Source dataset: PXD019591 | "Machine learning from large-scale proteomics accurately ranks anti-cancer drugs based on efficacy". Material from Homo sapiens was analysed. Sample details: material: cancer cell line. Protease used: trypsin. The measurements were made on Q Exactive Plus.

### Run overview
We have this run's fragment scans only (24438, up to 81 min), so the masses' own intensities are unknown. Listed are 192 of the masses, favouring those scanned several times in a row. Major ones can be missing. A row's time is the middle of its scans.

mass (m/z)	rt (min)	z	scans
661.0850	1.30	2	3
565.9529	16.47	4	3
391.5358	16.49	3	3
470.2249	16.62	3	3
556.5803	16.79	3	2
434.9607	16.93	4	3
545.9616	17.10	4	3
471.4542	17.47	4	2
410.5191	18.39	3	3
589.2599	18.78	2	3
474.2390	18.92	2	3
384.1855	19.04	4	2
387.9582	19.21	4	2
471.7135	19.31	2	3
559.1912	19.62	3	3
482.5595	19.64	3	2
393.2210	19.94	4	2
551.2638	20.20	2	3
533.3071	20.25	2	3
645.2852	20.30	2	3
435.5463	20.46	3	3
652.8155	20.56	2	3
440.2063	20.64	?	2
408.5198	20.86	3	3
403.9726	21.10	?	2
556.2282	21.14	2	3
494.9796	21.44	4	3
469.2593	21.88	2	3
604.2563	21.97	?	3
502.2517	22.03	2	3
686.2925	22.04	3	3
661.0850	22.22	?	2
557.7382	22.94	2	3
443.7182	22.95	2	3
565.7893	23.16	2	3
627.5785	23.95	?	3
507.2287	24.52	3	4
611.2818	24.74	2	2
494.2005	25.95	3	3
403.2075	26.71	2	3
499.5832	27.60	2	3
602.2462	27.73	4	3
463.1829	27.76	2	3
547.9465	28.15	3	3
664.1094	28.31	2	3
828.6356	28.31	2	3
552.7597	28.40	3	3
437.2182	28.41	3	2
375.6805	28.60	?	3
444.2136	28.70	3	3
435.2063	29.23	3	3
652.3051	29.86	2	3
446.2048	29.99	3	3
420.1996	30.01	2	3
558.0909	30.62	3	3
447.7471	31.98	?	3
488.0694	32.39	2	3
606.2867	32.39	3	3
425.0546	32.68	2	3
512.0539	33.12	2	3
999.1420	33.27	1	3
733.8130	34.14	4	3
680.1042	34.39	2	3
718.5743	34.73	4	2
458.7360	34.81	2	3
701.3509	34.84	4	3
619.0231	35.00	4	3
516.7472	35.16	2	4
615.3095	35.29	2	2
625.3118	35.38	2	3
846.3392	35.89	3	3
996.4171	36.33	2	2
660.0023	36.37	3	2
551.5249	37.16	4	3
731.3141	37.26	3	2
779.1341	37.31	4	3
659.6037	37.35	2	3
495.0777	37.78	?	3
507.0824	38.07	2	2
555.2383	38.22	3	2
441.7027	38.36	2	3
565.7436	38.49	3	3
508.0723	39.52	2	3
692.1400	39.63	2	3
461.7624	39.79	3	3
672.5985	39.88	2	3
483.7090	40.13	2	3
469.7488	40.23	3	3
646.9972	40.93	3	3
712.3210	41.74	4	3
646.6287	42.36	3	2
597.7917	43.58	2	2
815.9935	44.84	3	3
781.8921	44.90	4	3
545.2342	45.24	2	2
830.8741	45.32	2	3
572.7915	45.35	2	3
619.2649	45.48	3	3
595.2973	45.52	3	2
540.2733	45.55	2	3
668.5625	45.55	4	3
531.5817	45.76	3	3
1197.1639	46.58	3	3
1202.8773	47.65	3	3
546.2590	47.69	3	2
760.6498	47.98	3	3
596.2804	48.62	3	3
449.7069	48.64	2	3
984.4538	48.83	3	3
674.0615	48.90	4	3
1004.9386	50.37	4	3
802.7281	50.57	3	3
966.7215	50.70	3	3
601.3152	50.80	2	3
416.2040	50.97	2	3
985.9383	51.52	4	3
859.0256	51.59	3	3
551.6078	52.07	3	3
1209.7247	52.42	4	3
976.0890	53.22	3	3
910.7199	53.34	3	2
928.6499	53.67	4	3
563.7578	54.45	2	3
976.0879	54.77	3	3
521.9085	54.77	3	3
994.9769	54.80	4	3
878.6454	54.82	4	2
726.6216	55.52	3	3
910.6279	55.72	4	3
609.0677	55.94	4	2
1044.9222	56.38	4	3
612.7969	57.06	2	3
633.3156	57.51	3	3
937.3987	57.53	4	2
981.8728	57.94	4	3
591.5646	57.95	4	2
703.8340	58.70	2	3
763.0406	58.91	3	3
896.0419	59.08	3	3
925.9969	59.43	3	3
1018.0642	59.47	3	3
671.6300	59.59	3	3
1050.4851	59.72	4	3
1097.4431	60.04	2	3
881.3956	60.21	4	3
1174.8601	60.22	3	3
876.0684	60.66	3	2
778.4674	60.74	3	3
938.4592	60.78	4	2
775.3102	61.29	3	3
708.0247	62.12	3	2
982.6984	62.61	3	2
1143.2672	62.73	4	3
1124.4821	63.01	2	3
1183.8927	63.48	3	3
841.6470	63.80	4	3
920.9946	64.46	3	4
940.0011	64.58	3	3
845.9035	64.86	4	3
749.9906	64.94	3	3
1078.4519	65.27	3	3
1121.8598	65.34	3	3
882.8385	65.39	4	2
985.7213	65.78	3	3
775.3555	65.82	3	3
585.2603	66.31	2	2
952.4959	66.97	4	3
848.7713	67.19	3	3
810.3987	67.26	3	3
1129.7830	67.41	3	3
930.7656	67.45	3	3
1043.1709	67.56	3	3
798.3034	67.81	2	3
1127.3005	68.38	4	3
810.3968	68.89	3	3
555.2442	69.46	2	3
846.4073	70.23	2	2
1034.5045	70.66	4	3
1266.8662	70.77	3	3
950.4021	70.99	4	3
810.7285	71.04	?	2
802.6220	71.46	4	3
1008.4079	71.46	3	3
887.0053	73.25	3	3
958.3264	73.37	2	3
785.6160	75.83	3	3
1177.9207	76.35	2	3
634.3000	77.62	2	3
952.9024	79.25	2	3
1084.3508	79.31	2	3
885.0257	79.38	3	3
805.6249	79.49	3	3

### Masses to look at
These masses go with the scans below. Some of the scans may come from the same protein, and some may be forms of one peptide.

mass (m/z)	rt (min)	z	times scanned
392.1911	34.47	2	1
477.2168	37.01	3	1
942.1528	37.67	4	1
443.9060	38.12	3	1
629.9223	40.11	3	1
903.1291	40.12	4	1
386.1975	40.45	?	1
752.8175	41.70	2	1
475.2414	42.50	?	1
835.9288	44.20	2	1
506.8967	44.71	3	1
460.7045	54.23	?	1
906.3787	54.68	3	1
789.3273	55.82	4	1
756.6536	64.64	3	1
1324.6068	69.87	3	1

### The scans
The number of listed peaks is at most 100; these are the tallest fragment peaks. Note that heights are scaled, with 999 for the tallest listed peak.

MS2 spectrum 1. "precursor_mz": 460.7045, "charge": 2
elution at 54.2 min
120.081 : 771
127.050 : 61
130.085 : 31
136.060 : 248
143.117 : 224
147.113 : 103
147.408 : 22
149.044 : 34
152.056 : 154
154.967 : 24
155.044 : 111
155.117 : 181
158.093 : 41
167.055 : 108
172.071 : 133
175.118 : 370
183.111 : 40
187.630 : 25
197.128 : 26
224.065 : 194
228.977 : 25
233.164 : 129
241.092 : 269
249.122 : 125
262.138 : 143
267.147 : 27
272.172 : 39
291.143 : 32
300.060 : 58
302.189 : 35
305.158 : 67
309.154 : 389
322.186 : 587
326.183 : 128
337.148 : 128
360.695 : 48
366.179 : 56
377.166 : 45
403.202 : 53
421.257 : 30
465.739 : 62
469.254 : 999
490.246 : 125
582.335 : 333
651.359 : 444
What each peak is:
| m/z | ion |
|---|---|
| 175.118 | y1 +R |
| 322.186 | y2 +F |
| 469.254 | y3 +F |
| 582.335 | y4 +L |
| 172.071 | b2 +GN |
| 158.093 | y1-NH3 |
| 305.158 | y2-NH3 |
| 651.359 | y5-H3PO4 |
| 326.183 | y5-H3PO4²⁺ |
| 155.044 | b2-NH3 |
| 241.092 | b3-H3PO4 |
| 120.081 | immonium F |
Best hit: GNS[Phospho]LFFR
Confidence: very strong
From: Mitochondrial carrier homolog 2 (MTCH2, Q9Y6C9)

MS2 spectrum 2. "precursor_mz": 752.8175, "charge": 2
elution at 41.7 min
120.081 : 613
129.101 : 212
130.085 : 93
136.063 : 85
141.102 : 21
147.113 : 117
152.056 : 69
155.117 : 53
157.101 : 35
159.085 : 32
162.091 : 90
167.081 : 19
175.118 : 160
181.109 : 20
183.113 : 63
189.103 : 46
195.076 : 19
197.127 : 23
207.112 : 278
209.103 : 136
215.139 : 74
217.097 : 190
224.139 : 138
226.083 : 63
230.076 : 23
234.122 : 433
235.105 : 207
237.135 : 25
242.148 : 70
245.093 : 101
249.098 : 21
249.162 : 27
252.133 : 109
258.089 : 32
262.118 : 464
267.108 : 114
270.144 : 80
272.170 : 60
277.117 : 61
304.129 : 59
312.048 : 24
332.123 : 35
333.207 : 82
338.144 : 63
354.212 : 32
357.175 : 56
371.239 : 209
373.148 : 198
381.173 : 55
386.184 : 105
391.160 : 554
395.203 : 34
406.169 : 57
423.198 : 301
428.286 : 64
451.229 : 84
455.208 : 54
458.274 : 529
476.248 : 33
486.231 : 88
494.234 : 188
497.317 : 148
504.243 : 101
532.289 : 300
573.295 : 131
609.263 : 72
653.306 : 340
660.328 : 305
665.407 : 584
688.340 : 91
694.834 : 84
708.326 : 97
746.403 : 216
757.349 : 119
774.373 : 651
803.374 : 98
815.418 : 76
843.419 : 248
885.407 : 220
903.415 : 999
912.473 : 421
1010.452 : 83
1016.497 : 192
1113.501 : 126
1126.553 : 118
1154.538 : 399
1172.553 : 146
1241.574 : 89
What each peak is:
| m/z | ion |
|---|---|
| 175.118 | y1 +R |
| 371.239 | y3 +PV |
| 458.274 | y4 +S |
| 573.295 | y5 +D |
| 660.328 | y6 +S |
| 774.373 | y7 +N |
| 903.415 | y8 +E |
| 1016.497 | y9 +I |
| 235.105 | b2 +FS |
| 354.212 | y3-NH3 |
| 757.349 | y7-NH3 |
| 885.407 | y8-H2O |
| 1172.553 | y11-H3PO4 |
| 217.097 | b2-H2O |
| 304.129 | b3-H3PO4 |
| 391.160 | b4-H3PO4 |
| 504.243 | b5-H3PO4 |
| 207.112 | a2 |
| 197.127 | internal-PV |
| 357.175 | internal-IEN |
| 120.081 | immonium F |
Best hit: FSS[Phospho]SIENSDSPVR
Confidence: moderate
Close rivals: FSSS[Phospho]IENSDSPVR, very weak
The doubt is over which residue is modified.
From: Isoform 2 of Supervillin (SVIL, O95425-2) (or a close relative)

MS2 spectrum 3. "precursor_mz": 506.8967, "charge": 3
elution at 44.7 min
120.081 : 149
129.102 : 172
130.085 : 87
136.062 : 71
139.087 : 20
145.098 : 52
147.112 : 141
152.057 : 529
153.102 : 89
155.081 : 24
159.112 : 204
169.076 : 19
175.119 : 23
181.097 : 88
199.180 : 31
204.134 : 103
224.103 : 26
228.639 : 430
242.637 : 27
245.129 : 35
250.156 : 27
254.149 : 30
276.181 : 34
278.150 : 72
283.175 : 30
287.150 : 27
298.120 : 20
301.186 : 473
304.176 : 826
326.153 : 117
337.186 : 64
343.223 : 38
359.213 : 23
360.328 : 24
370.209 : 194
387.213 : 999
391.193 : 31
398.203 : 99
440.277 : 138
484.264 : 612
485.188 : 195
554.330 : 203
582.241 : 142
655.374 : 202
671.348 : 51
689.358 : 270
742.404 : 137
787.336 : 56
What each peak is:
| m/z | ion |
|---|---|
| 147.112 | y1 +K |
| 204.134 | y2 +G |
| 301.186 | y3 +P |
| 304.176 | b2 +RF |
| 485.188 | b3 +T[Phospho] |
| 582.241 | b4 +P |
| 129.102 | y1-H2O |
| 130.085 | y1-NH3 |
| 283.175 | y3-H2O |
| 370.209 | y4-H3PO4 |
| 554.330 | y6-H3PO4 |
| 655.374 | y7-H3PO4 |
| 742.404 | y8-H3PO4 |
| 287.150 | b2-NH3 |
| 387.213 | b3-H3PO4 |
| 484.264 | b4-H3PO4 |
| 242.637 | b4-H3PO4²⁺ |
| 276.181 | a2 |
| 155.081 | internal-PG |
| 120.081 | immonium F |
Best hit: RFT[Phospho]PPSTALS[Phospho]PGK
Confidence: very strong
From: Runt-related transcription factor 1 (RUNX1, Q01196)

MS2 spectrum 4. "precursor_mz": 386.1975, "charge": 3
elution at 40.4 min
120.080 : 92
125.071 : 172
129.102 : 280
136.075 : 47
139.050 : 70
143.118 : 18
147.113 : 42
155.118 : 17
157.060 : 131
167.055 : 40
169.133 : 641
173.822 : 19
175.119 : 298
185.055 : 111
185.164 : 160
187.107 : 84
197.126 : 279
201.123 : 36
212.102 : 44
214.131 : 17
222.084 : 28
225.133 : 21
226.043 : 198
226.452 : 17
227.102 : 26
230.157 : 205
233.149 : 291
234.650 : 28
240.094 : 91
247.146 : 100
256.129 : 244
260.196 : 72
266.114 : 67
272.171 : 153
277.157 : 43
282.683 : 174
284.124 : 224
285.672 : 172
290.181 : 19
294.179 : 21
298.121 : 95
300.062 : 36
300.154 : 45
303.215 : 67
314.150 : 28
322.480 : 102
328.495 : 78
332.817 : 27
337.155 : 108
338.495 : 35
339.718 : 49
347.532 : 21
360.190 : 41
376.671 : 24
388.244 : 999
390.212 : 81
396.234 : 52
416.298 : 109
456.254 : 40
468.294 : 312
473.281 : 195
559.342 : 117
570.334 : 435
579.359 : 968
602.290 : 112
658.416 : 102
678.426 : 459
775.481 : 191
What each peak is:
| m/z | ion |
|---|---|
| 175.119 | y1 +R |
| 303.215 | y2 +K |
| 416.298 | y3 +L |
| 579.359 | y4 +Y |
| 290.181 | y4²⁺ |
| 678.426 | y5 +V |
| 339.718 | y5²⁺ |
| 775.481 | y6 +P |
| 388.244 | y6²⁺ |
| 185.055 | b2-H3PO4 |
| 284.124 | b3-H3PO4 |
| 360.190 | internal-PVY |
| 136.075 | immonium Y |
Best hit: S[Phospho]DVPVYLKR
Confidence: very strong
From: Centrosomal protein of 170 kDa (CEP170, Q5SW79)

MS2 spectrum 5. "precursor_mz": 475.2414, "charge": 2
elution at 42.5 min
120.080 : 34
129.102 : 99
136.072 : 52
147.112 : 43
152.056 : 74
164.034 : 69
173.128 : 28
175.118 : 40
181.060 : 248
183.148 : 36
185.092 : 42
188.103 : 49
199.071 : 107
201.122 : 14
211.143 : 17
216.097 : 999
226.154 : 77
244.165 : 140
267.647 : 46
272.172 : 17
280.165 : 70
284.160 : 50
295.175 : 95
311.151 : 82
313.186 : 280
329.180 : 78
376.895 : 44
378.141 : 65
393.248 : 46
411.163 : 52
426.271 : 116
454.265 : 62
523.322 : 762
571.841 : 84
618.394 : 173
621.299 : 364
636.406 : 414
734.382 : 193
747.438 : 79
What each peak is:
| m/z | ion |
|---|---|
| 147.112 | y1 +K |
| 244.165 | y2 +P |
| 411.163 | y3 +S[Phospho] |
| 621.299 | y5 +PL |
| 311.151 | y5²⁺ |
| 734.382 | y6 +I |
| 216.097 | b2 +QS |
| 329.180 | b3 +I |
| 129.102 | y1-H2O |
| 226.154 | y2-H2O |
| 313.186 | y3-H3PO4 |
| 426.271 | y4-H3PO4 |
| 523.322 | y5-H3PO4 |
| 636.406 | y6-H3PO4 |
| 199.071 | b2-NH3 |
| 188.103 | a2 |
| 173.128 | internal-SI-CO |
| 183.148 | internal-IP-CO |
| 201.122 | internal-SI |
| 211.143 | internal-IP |
| 378.141 | internal-PLS[Phospho] |
Best hit: QSIPLS[Phospho]PK
Confidence: weak
Close rivals: QSILPS[Phospho]PK, very weak; SQILPS[Phospho]PK, very weak
These differ by one swap of neighbours.

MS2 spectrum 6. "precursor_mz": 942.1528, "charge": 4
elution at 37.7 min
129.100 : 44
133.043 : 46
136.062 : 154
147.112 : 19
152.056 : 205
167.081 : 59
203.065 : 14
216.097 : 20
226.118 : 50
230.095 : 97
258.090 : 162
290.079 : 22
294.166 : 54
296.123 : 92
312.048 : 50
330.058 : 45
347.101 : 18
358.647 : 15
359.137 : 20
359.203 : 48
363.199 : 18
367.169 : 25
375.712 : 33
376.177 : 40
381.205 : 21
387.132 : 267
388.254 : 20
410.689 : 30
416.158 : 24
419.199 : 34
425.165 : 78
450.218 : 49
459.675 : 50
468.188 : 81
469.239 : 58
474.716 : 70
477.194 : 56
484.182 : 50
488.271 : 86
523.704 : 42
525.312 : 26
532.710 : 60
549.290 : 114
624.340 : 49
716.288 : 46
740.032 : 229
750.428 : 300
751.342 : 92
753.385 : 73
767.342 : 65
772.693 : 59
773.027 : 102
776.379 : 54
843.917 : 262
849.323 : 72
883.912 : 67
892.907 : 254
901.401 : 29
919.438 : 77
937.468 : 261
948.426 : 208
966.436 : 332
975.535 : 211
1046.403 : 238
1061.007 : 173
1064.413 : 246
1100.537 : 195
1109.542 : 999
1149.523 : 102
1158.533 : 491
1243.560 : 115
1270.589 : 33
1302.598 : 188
What each peak is:
| m/z | ion |
|---|---|
| 147.112 | y1 +K |
| 388.254 | y3 +QL |
| 525.312 | y4 +H |
| 750.428 | y6 +PQ |
| 375.712 | y6²⁺ |
| 975.535 | y8 +PQ |
| 488.271 | y8²⁺ |
| 1270.589 | y11 +GAS[Phospho] |
| 1158.533 | y21²⁺ |
| 772.693 | y21³⁺ |
| 901.401 | y24³⁺ +PC[Carbamidomethyl]E |
| 294.166 | b2 +RH |
| 849.323 | b7 |
| 425.165 | b7²⁺ |
| 1064.413 | b9 +SQ |
| 532.710 | b9²⁺ |
| 484.182 | b12³⁺ +PC[Carbamidomethyl]E |
| 129.100 | y1-H2O |
| 919.438 | y17-H3PO4²⁺ |
| 1109.542 | y21-H3PO4²⁺ |
| 1149.523 | y21-H2O²⁺ |
| 1302.598 | y24-H3PO4²⁺ |
| 450.218 | b4-H3PO4 |
| 549.290 | b5-H3PO4 |
| 716.288 | b6-H2O |
| 358.647 | b6-H2O²⁺ |
| 359.137 | b6-NH3²⁺ |
| 751.342 | b7-H3PO4 |
| 376.177 | b7-H3PO4²⁺ |
| 416.158 | b7-H2O²⁺ |
| 459.675 | b8-H2O²⁺ |
| 966.436 | b9-H3PO4 |
| 1046.403 | b9-H2O |
| 523.704 | b9-H2O²⁺ |
| 203.065 | internal-SD |
| 216.097 | internal-SQ |
| 226.118 | internal-QP |
| 230.095 | internal-PC[Carbamidomethyl]-CO |
| 258.090 | internal-PC[Carbamidomethyl] |
| 290.079 | internal-C[Carbamidomethyl]E |
| 387.132 | internal-PC[Carbamidomethyl]E |
| 133.043 | immonium C(cam) |
| 773.027 | y21³⁺ isotope |
Best hit: RHSS[Phospho]VSDSQPC[Carbamidomethyl]EPPSVGTEYSQGAS[Phospho]PQPQHQLK
Confidence: weak
Close rivals: RHS[Phospho]SVSDSQPC[Carbamidomethyl]EPPSVGTEYSQGAS[Phospho]PQPQHQLK, very weak; RHSSVS[Phospho]DSQPC[Carbamidomethyl]EPPSVGTEYSQGAS[Phospho]PQPQHQLK, very weak
The doubt is over which residue is modified.
From: Homeobox protein cut-like 1 (CUX1, P39880)

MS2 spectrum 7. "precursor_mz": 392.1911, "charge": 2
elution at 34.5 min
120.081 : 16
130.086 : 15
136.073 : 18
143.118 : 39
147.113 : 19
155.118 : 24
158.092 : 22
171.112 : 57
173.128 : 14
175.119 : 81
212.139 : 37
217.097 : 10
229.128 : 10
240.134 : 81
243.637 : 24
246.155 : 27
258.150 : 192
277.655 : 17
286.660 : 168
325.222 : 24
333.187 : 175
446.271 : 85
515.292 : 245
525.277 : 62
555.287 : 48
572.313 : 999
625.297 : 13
What each peak is:
| m/z | ion |
|---|---|
| 175.119 | y1 +R |
| 246.155 | y2 +A |
| 333.187 | y3 +S |
| 446.271 | y4 +L |
| 171.112 | b2 +LG |
| 158.092 | y1-NH3 |
| 229.128 | y2-NH3 |
| 515.292 | y5-H3PO4 |
| 258.150 | y5-H3PO4²⁺ |
| 572.313 | y6-H3PO4 |
| 286.660 | y6-H3PO4²⁺ |
| 240.134 | b3-H3PO4 |
| 143.118 | a2 |
Best hit: LGS[Phospho]LSAR
Confidence: very strong
From: Centrosomal protein of 170 kDa (CEP170, Q5SW79) (or a close relative)

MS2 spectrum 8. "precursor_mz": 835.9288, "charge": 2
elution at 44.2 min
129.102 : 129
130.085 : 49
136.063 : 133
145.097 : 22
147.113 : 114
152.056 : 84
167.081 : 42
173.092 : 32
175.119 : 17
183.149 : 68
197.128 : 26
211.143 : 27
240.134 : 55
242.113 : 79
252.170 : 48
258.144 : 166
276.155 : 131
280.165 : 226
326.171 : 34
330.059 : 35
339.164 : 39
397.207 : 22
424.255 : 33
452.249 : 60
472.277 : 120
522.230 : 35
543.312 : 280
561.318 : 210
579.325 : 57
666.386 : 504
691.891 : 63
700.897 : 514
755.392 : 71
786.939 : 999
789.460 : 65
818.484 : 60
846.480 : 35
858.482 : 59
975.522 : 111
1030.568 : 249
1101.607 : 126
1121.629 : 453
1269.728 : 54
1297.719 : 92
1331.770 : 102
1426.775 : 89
What each peak is:
| m/z | ion |
|---|---|
| 147.113 | y1 +K |
| 276.155 | y2 +E |
| 472.277 | y4 +PV |
| 543.312 | y5 +A |
| 755.392 | y7 +PD |
| 1121.629 | y10 +PLR |
| 561.318 | y10²⁺ |
| 1331.770 | y12 +PL |
| 666.386 | y12²⁺ |
| 173.092 | b2 +TA |
| 129.102 | y1-H2O |
| 130.085 | y1-NH3 |
| 258.144 | y2-H2O |
| 700.897 | y13-H3PO4²⁺ |
| 242.113 | b3-H3PO4 |
| 339.164 | b4-H3PO4 |
| 452.249 | b5-H3PO4 |
| 818.484 | b8-H3PO4 |
| 1030.568 | b10-H3PO4 |
| 1101.607 | b11-H3PO4 |
| 1297.719 | b13-H3PO4 |
| 1426.775 | b14-H3PO4 |
| 145.097 | a2 |
| 786.939 | precursor-H3PO4²⁺ |
| 183.149 | internal-PL-CO |
| 197.128 | internal-PV |
| 211.143 | internal-PL |
| 326.171 | internal-PVE |
| 397.207 | internal-APVE |
| 579.325 | internal-PLRPD |
Best hit: TAS[Phospho]PLPLRPDAPVEK
Confidence: very strong
From: Chromodomain-helicase-DNA-binding protein 8 (CHD8, Q9HCK8)

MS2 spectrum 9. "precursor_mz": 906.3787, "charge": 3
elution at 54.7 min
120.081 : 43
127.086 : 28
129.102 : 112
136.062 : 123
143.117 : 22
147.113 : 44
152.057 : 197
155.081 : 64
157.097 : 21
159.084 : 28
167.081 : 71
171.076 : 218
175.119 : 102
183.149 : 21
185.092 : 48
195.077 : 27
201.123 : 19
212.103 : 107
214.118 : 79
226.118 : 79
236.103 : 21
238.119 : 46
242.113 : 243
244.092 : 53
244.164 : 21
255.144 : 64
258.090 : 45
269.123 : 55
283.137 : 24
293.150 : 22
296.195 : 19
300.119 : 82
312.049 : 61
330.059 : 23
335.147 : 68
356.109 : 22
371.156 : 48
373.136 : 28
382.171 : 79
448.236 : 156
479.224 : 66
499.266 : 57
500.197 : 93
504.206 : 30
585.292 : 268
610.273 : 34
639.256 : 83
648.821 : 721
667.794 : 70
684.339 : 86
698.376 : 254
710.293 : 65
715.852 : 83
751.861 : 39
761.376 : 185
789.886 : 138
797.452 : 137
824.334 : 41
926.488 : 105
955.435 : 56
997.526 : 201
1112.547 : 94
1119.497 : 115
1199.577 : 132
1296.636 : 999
What each peak is:
| m/z | ion |
|---|---|
| 175.119 | y1 +R |
| 335.147 | y2 +C[Carbamidomethyl] |
| 448.236 | y3 +L |
| 585.292 | y4 +H |
| 293.150 | y4²⁺ |
| 698.376 | y5 +L |
| 926.488 | y7 +EV |
| 997.526 | y8 +A |
| 499.266 | y8²⁺ |
| 1112.547 | y9 +D |
| 1199.577 | y10 +S |
| 1296.636 | y11 +P |
| 648.821 | y11²⁺ |
| 684.339 | y12²⁺ +A |
| 761.376 | y14²⁺ +PG |
| 789.886 | y15²⁺ +G |
| 955.435 | y18²⁺ +NGC[Carbamidomethyl] |
| 1119.497 | y21²⁺ +PC[Carbamidomethyl]A |
| 171.076 | b2 +[Acetyl]-AG |
| 242.113 | b3 +A |
| 382.171 | b5-H3PO4 |
| 479.224 | b6-H3PO4 |
| 639.256 | b7-H3PO4 |
| 710.293 | b8-H3PO4 |
| 824.334 | b9-H3PO4 |
| 214.118 | a3 |
| 127.086 | internal-GP-CO |
| 155.081 | internal-GP |
| 157.097 | internal-PS-CO |
| 167.081 | internal-PS-H2O |
| 185.092 | internal-PS |
| 212.103 | internal-GPG |
| 226.118 | internal-PGA |
| 258.090 | internal-PC[Carbamidomethyl] |
| 300.119 | internal-PSD |
| 371.156 | internal-APSD |
| 500.197 | internal-PSDAE |
Best hit: [Acetyl]-AGAAS[Phospho]PC[Carbamidomethyl]ANGC[Carbamidomethyl]GPGAPSDAEVLHLC[Carbamidomethyl]R
Confidence: very strong
From: 1-phosphatidylinositol 4,5-bisphosphate phosphodiesterase gamma-1 (PLCG1, P19174)

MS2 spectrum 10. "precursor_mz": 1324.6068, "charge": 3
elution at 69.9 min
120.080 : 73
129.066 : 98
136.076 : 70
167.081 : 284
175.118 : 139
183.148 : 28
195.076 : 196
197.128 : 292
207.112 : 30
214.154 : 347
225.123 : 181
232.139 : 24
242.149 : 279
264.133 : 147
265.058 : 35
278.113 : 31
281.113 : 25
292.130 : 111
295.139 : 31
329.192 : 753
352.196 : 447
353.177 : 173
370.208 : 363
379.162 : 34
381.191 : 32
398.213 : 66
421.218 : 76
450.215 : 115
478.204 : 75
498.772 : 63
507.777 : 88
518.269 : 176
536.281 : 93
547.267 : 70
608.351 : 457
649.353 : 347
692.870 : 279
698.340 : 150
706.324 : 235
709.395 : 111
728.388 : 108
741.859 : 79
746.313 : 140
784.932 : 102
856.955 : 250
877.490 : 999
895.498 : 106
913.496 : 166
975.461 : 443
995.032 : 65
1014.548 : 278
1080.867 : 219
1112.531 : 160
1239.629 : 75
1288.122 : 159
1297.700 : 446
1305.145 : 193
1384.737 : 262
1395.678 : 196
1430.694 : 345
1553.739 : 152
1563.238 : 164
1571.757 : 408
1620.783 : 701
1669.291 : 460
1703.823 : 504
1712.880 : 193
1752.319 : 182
What each peak is:
| m/z | ion |
|---|---|
| 175.118 | y1 +R |
| 232.139 | y2 +G |
| 329.192 | y3 +P |
| 706.324 | y6 +PIS[Phospho] |
| 975.461 | y9 +PAT |
| 1112.531 | y10 +H |
| 1395.678 | y13 +PSV |
| 698.340 | y13²⁺ |
| 741.859 | y14²⁺ +S |
| 1553.739 | y15 +A |
| 242.149 | b2 +QI |
| 370.208 | b3 +Q |
| 398.213 | y4-H3PO4 |
| 608.351 | y6-H3PO4 |
| 709.395 | y7-H3PO4 |
| 877.490 | y9-H3PO4 |
| 1014.548 | y10-H3PO4 |
| 507.777 | y10-H3PO4²⁺ |
| 1297.700 | y13-H3PO4 |
| 649.353 | y13-H3PO4²⁺ |
| 1384.737 | y14-H3PO4 |
| 692.870 | y14-H3PO4²⁺ |
| 728.388 | y15-H3PO4²⁺ |
| 784.932 | y16-H3PO4²⁺ |
| 1712.880 | y18-H3PO4 |
| 856.955 | y18-H3PO4²⁺ |
| 913.496 | y19-H3PO4²⁺ |
| 995.032 | y20-H3PO4²⁺ |
| 1288.122 | y24-H2O²⁺ |
| 1430.694 | y27-H3PO4²⁺ |
| 1620.783 | y30-H3PO4²⁺ |
| 225.123 | b2-NH3 |
| 352.196 | b3-H2O |
| 353.177 | b3-NH3 |
| 536.281 | b5-H3PO4 |
| 214.154 | a2 |
| 264.133 | internal-YQ-CO |
| 265.058 | internal-PS[Phospho] |
| 292.130 | internal-YQ |
| 379.162 | internal-QSY |
| 381.191 | internal-PPW |
| 421.218 | internal-PSVH |
| 518.269 | internal-PSVHP |
| 746.313 | internal-PPWSYD |
| 136.076 | immonium Y |
Best hit: QIQPS[Phospho]PPWSYDQSYQYLGSIASPSVHPATPIS[Phospho]PGR
Confidence: very strong
From: Runt-related transcription factor 1 (RUNX1, Q01196)

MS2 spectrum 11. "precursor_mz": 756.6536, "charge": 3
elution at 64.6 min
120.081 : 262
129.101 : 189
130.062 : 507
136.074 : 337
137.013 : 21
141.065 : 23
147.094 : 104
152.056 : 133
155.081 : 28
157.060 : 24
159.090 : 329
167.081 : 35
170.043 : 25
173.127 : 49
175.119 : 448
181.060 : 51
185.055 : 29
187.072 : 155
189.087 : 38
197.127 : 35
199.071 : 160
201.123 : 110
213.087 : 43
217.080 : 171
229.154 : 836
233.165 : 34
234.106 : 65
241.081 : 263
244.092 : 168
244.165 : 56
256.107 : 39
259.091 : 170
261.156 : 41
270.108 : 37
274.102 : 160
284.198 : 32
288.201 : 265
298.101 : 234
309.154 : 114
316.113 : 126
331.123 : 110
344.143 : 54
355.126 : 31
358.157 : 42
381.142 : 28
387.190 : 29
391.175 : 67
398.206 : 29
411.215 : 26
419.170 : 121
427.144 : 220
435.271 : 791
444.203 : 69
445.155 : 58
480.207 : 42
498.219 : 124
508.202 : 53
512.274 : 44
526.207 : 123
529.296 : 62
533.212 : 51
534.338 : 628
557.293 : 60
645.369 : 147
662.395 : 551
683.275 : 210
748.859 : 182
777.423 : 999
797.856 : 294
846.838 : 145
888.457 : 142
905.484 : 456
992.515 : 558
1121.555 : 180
What each peak is:
| m/z | ion |
|---|---|
| 175.119 | y1 +R |
| 288.201 | y2 +L |
| 435.271 | y3 +F |
| 534.338 | y4 +V |
| 662.395 | y5 +Q |
| 777.423 | y6 +D |
| 905.484 | y7 +Q |
| 992.515 | y8 +S |
| 1121.555 | y9 +E |
| 187.072 | b2 +EG |
| 316.113 | b3 +E |
| 445.155 | b4 +E |
| 645.369 | y5-NH3 |
| 888.457 | y7-NH3 |
| 298.101 | b3-H2O |
| 427.144 | b4-H2O |
| 189.087 | internal-SE-CO |
| 199.071 | internal-SE-H2O |
| 217.080 | internal-SE |
| 233.165 | internal-FL-CO |
| 241.081 | internal-EE-H2O |
| 244.092 | internal-QD |
| 259.091 | internal-EE |
| 261.156 | internal-FL |
| 331.123 | internal-SQD |
| 358.157 | internal-EEV |
| 120.081 | immonium F |
| 136.074 | immonium Y |
| 159.090 | immonium W |
Best hit: EGEEVYS[Phospho]WSESQDQVFLR
Confidence: moderate
Close rivals: EGEEVYSWS[Phospho]ESQDQVFLR, very weak; EGEEVY[Phospho]SWSESQDQVFLR, very weak
The doubt is over which residue is modified.
From: Integrator complex subunit 1 (INTS1, Q8N201)

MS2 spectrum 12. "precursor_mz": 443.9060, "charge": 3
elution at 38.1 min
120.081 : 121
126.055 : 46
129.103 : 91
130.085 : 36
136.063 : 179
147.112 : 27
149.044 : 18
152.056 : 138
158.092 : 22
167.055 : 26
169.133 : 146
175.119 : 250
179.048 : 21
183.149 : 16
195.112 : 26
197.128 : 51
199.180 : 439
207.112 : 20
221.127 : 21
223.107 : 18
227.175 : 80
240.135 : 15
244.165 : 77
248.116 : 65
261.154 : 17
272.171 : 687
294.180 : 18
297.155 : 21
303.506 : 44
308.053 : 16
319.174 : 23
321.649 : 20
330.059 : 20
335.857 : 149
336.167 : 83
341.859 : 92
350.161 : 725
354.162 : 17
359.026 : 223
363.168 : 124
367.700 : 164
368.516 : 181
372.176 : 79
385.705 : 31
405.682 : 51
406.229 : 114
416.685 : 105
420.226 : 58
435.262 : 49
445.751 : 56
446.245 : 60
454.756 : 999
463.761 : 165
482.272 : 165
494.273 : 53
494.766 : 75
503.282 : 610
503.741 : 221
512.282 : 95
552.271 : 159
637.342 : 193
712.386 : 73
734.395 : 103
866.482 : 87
What each peak is:
| m/z | ion |
|---|---|
| 175.119 | y1 +R |
| 272.171 | y2 +P |
| 405.682 | y7²⁺ |
| 503.741 | y9²⁺ +PV |
| 336.167 | y9³⁺ |
| 552.271 | y10²⁺ +P |
| 368.516 | y10³⁺ |
| 227.175 | b2 +LL |
| 158.092 | y1-NH3 |
| 712.386 | y7-H3PO4 |
| 406.229 | y8-H3PO4²⁺ |
| 454.756 | y9-H3PO4²⁺ |
| 503.282 | y10-H3PO4²⁺ |
| 199.180 | a2 |
| 169.133 | internal-PV-CO |
| 195.112 | internal-PP |
| 197.128 | internal-PV |
| 294.180 | internal-PPV |
Best hit: LLPPVGTGRS[Phospho]PR
Confidence: strong
From: Uridine-cytidine kinase-like 1 (UCKL1, Q9NWZ5)

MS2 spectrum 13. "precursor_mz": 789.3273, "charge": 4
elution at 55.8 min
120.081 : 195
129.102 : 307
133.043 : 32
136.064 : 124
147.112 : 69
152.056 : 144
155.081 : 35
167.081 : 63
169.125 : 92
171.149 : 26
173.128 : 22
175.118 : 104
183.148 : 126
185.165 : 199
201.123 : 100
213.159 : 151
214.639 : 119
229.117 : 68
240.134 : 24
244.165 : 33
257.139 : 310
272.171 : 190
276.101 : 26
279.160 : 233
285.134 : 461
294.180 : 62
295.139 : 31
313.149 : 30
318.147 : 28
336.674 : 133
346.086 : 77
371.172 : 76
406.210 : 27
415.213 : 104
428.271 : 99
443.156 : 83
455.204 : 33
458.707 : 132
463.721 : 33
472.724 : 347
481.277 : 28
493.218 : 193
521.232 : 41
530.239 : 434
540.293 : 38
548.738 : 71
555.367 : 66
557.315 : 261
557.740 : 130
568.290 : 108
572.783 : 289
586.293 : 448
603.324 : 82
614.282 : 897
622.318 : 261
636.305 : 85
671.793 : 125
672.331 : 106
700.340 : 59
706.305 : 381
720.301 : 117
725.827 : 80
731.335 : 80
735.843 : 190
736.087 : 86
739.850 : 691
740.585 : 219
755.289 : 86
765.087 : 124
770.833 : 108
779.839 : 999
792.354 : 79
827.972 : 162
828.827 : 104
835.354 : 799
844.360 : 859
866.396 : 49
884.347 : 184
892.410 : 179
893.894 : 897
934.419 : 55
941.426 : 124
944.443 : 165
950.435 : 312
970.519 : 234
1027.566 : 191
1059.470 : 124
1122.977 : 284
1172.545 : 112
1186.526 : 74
What each peak is:
| m/z | ion |
|---|---|
| 175.118 | y1 +R |
| 272.171 | y2 +P |
| 428.271 | y3 +R |
| 214.639 | y3²⁺ |
| 557.315 | y4 +E |
| 279.160 | y4²⁺ |
| 336.674 | y5²⁺ +D |
| 458.707 | y7²⁺ +ED |
| 285.134 | b2 +HF |
| 586.293 | b5 +STL |
| 415.213 | b7²⁺ +KD |
| 944.443 | b8 +D |
| 472.724 | b8²⁺ |
| 1059.470 | b9 +D |
| 530.239 | b9²⁺ |
| 1172.545 | b10 +L |
| 540.293 | y4-NH3 |
| 493.218 | y8-H3PO4²⁺ |
| 557.740 | y9-H3PO4²⁺ |
| 614.282 | y10-H3PO4²⁺ |
| 671.793 | y11-H3PO4²⁺ |
| 755.289 | y12-H3PO4²⁺ |
| 828.827 | y13-H3PO4²⁺ |
| 455.204 | b4-H2O |
| 568.290 | b5-H2O |
| 406.210 | b7-H2O²⁺ |
| 463.721 | b8-H2O²⁺ |
| 521.232 | b9-H2O²⁺ |
| 866.396 | b15-H3PO4²⁺ |
| 257.139 | a2 |
| 346.086 | internal-DDD |
| 120.081 | immonium F |
Best hit: HFSTLKDDDLVEFS[Phospho]DLES[Phospho]EDDERPR
Confidence: very strong
From: Chromodomain-helicase-DNA-binding protein 8 (CHD8, Q9HCK8)

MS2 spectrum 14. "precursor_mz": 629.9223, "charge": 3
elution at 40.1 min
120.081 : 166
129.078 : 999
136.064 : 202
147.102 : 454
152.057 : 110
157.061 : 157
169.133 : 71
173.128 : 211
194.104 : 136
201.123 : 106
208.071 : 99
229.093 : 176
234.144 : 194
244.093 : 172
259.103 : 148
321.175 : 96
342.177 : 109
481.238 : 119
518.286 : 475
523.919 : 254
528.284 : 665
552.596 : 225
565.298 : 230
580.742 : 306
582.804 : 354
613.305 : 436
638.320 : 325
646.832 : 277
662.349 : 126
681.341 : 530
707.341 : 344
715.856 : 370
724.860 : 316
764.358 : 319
What each peak is:
| m/z | ion |
|---|---|
| 234.144 | y2 +SK |
| 321.175 | y3 +S |
| 565.298 | y5 +PF |
| 518.286 | y9²⁺ |
| 582.804 | y10²⁺ +E |
| 646.832 | y11²⁺ +Q |
| 638.320 | y11-NH3²⁺ |
| 681.341 | y12-H3PO4²⁺ |
| 724.860 | y13-H3PO4²⁺ |
| 157.061 | b2-H3PO4 |
| 244.093 | b3-H3PO4 |
| 120.081 | immonium F |
Best hit: S[Phospho]SSSS[Phospho]QESLNRPFSSK
Confidence: weak
Close rivals: SS[Phospho]SSS[Phospho]QESLNRPFSSK, very weak; S[Phospho]SSS[Phospho]SQESLNRPFSSK, very weak
The doubt is over which residue is modified.
From: CLIP-associating protein 2 (CLASP2, O75122)

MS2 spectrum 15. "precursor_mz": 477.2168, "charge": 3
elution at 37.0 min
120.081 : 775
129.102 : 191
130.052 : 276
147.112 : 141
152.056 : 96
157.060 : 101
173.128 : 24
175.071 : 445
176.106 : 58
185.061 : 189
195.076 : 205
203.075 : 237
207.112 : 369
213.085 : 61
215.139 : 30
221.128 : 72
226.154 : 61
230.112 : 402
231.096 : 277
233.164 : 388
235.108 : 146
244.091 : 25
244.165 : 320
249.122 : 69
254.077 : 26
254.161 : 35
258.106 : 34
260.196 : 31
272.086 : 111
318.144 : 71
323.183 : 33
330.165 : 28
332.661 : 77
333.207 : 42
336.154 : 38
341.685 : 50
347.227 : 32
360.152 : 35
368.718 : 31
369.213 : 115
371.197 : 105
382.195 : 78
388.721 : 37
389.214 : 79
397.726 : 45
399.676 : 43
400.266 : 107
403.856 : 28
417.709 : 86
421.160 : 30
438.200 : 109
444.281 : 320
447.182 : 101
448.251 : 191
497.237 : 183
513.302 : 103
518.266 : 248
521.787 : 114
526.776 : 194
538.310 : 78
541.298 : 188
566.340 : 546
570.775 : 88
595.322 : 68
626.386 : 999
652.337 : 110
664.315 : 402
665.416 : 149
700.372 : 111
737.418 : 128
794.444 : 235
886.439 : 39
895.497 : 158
What each peak is:
| m/z | ion |
|---|---|
| 147.112 | y1 +K |
| 244.165 | y2 +P |
| 664.315 | y5 +PRS[Phospho] |
| 332.661 | y5²⁺ |
| 382.195 | y6²⁺ +V |
| 497.237 | y8²⁺ +TE |
| 570.775 | y9²⁺ +F |
| 129.102 | y1-H2O |
| 226.154 | y2-H2O |
| 566.340 | y5-H3PO4 |
| 333.207 | y6-H3PO4²⁺ |
| 794.444 | y7-H3PO4 |
| 397.726 | y7-H3PO4²⁺ |
| 438.200 | y7-NH3²⁺ |
| 895.497 | y8-H3PO4 |
| 448.251 | y8-H3PO4²⁺ |
| 521.787 | y9-H3PO4²⁺ |
| 272.086 | b3-H2O |
| 175.071 | a2 |
| 318.144 | internal-SFT-H2O |
| 330.165 | internal-TEV |
| 336.154 | internal-SFT |
| 421.160 | internal-PRS[Phospho] |
| 120.081 | immonium F |
Best hit: DSSFTEVPRS[Phospho]PK
Confidence: very strong
From: Isoform 2 of Supervillin (SVIL, O95425-2) (or a close relative)

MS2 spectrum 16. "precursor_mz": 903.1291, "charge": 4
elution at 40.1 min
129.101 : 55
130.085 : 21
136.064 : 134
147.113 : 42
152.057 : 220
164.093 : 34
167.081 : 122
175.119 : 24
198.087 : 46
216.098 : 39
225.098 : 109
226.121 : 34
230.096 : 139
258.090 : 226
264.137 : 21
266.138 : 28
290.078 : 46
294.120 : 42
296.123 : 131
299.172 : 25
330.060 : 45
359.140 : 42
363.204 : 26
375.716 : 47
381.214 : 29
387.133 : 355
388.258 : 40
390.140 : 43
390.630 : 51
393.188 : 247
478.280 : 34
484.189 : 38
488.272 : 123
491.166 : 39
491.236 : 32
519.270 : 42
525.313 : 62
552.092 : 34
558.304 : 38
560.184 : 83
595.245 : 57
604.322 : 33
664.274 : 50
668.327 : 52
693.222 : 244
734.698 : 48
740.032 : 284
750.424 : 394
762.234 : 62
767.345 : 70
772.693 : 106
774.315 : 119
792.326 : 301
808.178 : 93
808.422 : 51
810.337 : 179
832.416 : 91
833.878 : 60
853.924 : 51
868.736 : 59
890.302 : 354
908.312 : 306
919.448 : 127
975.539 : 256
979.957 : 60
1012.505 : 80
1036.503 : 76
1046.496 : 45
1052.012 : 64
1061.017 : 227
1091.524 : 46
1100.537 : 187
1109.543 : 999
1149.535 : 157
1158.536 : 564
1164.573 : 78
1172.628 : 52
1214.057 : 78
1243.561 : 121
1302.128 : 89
What each peak is:
| m/z | ion |
|---|---|
| 147.113 | y1 +K |
| 388.258 | y3 +QL |
| 525.313 | y4 +H |
| 750.424 | y6 +PQ |
| 375.716 | y6²⁺ |
| 975.539 | y8 +PQ |
| 488.272 | y8²⁺ |
| 1158.536 | y21²⁺ |
| 772.693 | y21³⁺ |
| 225.098 | b2 +HS |
| 491.166 | b4 +S[Phospho]V |
| 693.222 | b6 +SD |
| 390.630 | b7²⁺ +S |
| 908.312 | b8 +Q |
| 129.101 | y1-H2O |
| 130.085 | y1-NH3 |
| 558.304 | y10-H3PO4²⁺ |
| 1172.628 | y11-H3PO4 |
| 919.448 | y17-H3PO4²⁺ |
| 1012.505 | y19-H3PO4²⁺ |
| 1061.017 | y20-H3PO4²⁺ |
| 1109.543 | y21-H3PO4²⁺ |
| 1149.535 | y21-H2O²⁺ |
| 1214.057 | y22-H2O²⁺ |
| 294.120 | b3-H3PO4 |
| 393.188 | b4-H3PO4 |
| 560.184 | b5-H2O |
| 595.245 | b6-H3PO4 |
| 810.337 | b8-H3PO4 |
| 890.302 | b8-H2O |
| 198.087 | internal-SQ-H2O |
| 216.098 | internal-SQ |
| 230.096 | internal-PC[Carbamidomethyl]-CO |
| 258.090 | internal-PC[Carbamidomethyl] |
| 290.078 | internal-C[Carbamidomethyl]E |
| 381.214 | internal-PPSV |
| 387.133 | internal-PC[Carbamidomethyl]E |
| 484.189 | internal-PC[Carbamidomethyl]EP |
| 491.236 | internal-QPQH |
| 604.322 | internal-PQHQL |
Best hit: HSS[Phospho]VSDSQPC[Carbamidomethyl]EPPSVGTEYSQGAS[Phospho]PQPQHQLK
Confidence: moderate
Close rivals: HS[Phospho]SVSDSQPC[Carbamidomethyl]EPPSVGTEYSQGAS[Phospho]PQPQHQLK, very weak; HSSVS[Phospho]DSQPC[Carbamidomethyl]EPPSVGTEYSQGAS[Phospho]PQPQHQLK, very weak
The doubt is over which residue is modified.
From: Homeobox protein cut-like 1 (CUX1, P39880)

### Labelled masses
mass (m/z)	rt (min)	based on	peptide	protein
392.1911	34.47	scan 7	LGS[Phospho]LSAR	CEP170 (or a close relative)
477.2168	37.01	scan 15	DSSFTEVPRS[Phospho]PK	SVIL (or a close relative)
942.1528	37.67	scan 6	RHSS[Phospho]VSDSQPC[Carbamidomethyl]EPPSVGTEYSQGAS[Phospho]PQPQHQLK (site uncertain)	CUX1
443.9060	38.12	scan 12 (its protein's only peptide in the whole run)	LLPPVGTGRS[Phospho]PR	UCKL1 (rests on one peptide)
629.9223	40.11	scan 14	S[Phospho]SSSS[Phospho]QESLNRPFSSK (site uncertain)	CLASP2
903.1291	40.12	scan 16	HSS[Phospho]VSDSQPC[Carbamidomethyl]EPPSVGTEYSQGAS[Phospho]PQPQHQLK (site uncertain)	CUX1
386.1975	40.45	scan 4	S[Phospho]DVPVYLKR	CEP170
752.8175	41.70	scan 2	FSS[Phospho]SIENSDSPVR (site uncertain)	SVIL (or a close relative)
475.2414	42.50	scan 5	QSIPLS[Phospho]PK (only a guess)	-
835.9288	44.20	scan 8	TAS[Phospho]PLPLRPDAPVEK	CHD8
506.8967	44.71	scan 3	RFT[Phospho]PPSTALS[Phospho]PGK	RUNX1
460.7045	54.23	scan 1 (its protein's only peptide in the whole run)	GNS[Phospho]LFFR	MTCH2 (rests on one peptide)
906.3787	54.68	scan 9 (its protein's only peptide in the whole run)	[Acetyl]-AGAAS[Phospho]PC[Carbamidomethyl]ANGC[Carbamidomethyl]GPGAPSDAEVLHLC[Carbamidomethyl]R	PLCG1 (rests on one peptide)
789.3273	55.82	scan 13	HFSTLKDDDLVEFS[Phospho]DLES[Phospho]EDDERPR	CHD8
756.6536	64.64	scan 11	EGEEVYS[Phospho]WSESQDQVFLR (site uncertain)	INTS1
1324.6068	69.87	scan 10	QIQPS[Phospho]PPWSYDQSYQYLGSIASPSVHPATPIS[Phospho]PGR	RUNX1

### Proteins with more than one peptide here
- Scans 2 and 15: 2 peptides of Isoform 2 of Supervillin (SVIL, O95425-2). These scans cover residues 236-247 and 485-497 of its 1788 residues. Each could also come from a close relative.
- Scans 3 and 10: 2 peptides of Runt-related transcription factor 1 (RUNX1, Q01196). These scans cover residues 12-24 and 245-279 of its 453 residues.
- Scans 4 and 7: 2 peptides of Centrosomal protein of 170 kDa (CEP170, Q5SW79). These scans cover residues 359-367 and 1158-1164 of its 1584 residues. 1 of the peptides could also come from a close relative.
- Scans 6 and 16: 2 peptides of Homeobox protein cut-like 1 (CUX1, P39880). These scans cover residues 1213-1245 of its 1505 residues.
- Scans 8 and 13: 2 peptides of Chromodomain-helicase-DNA-binding protein 8 (CHD8, Q9HCK8). These scans cover residues 1407-1431 and 1993-2007 of its 2581 residues.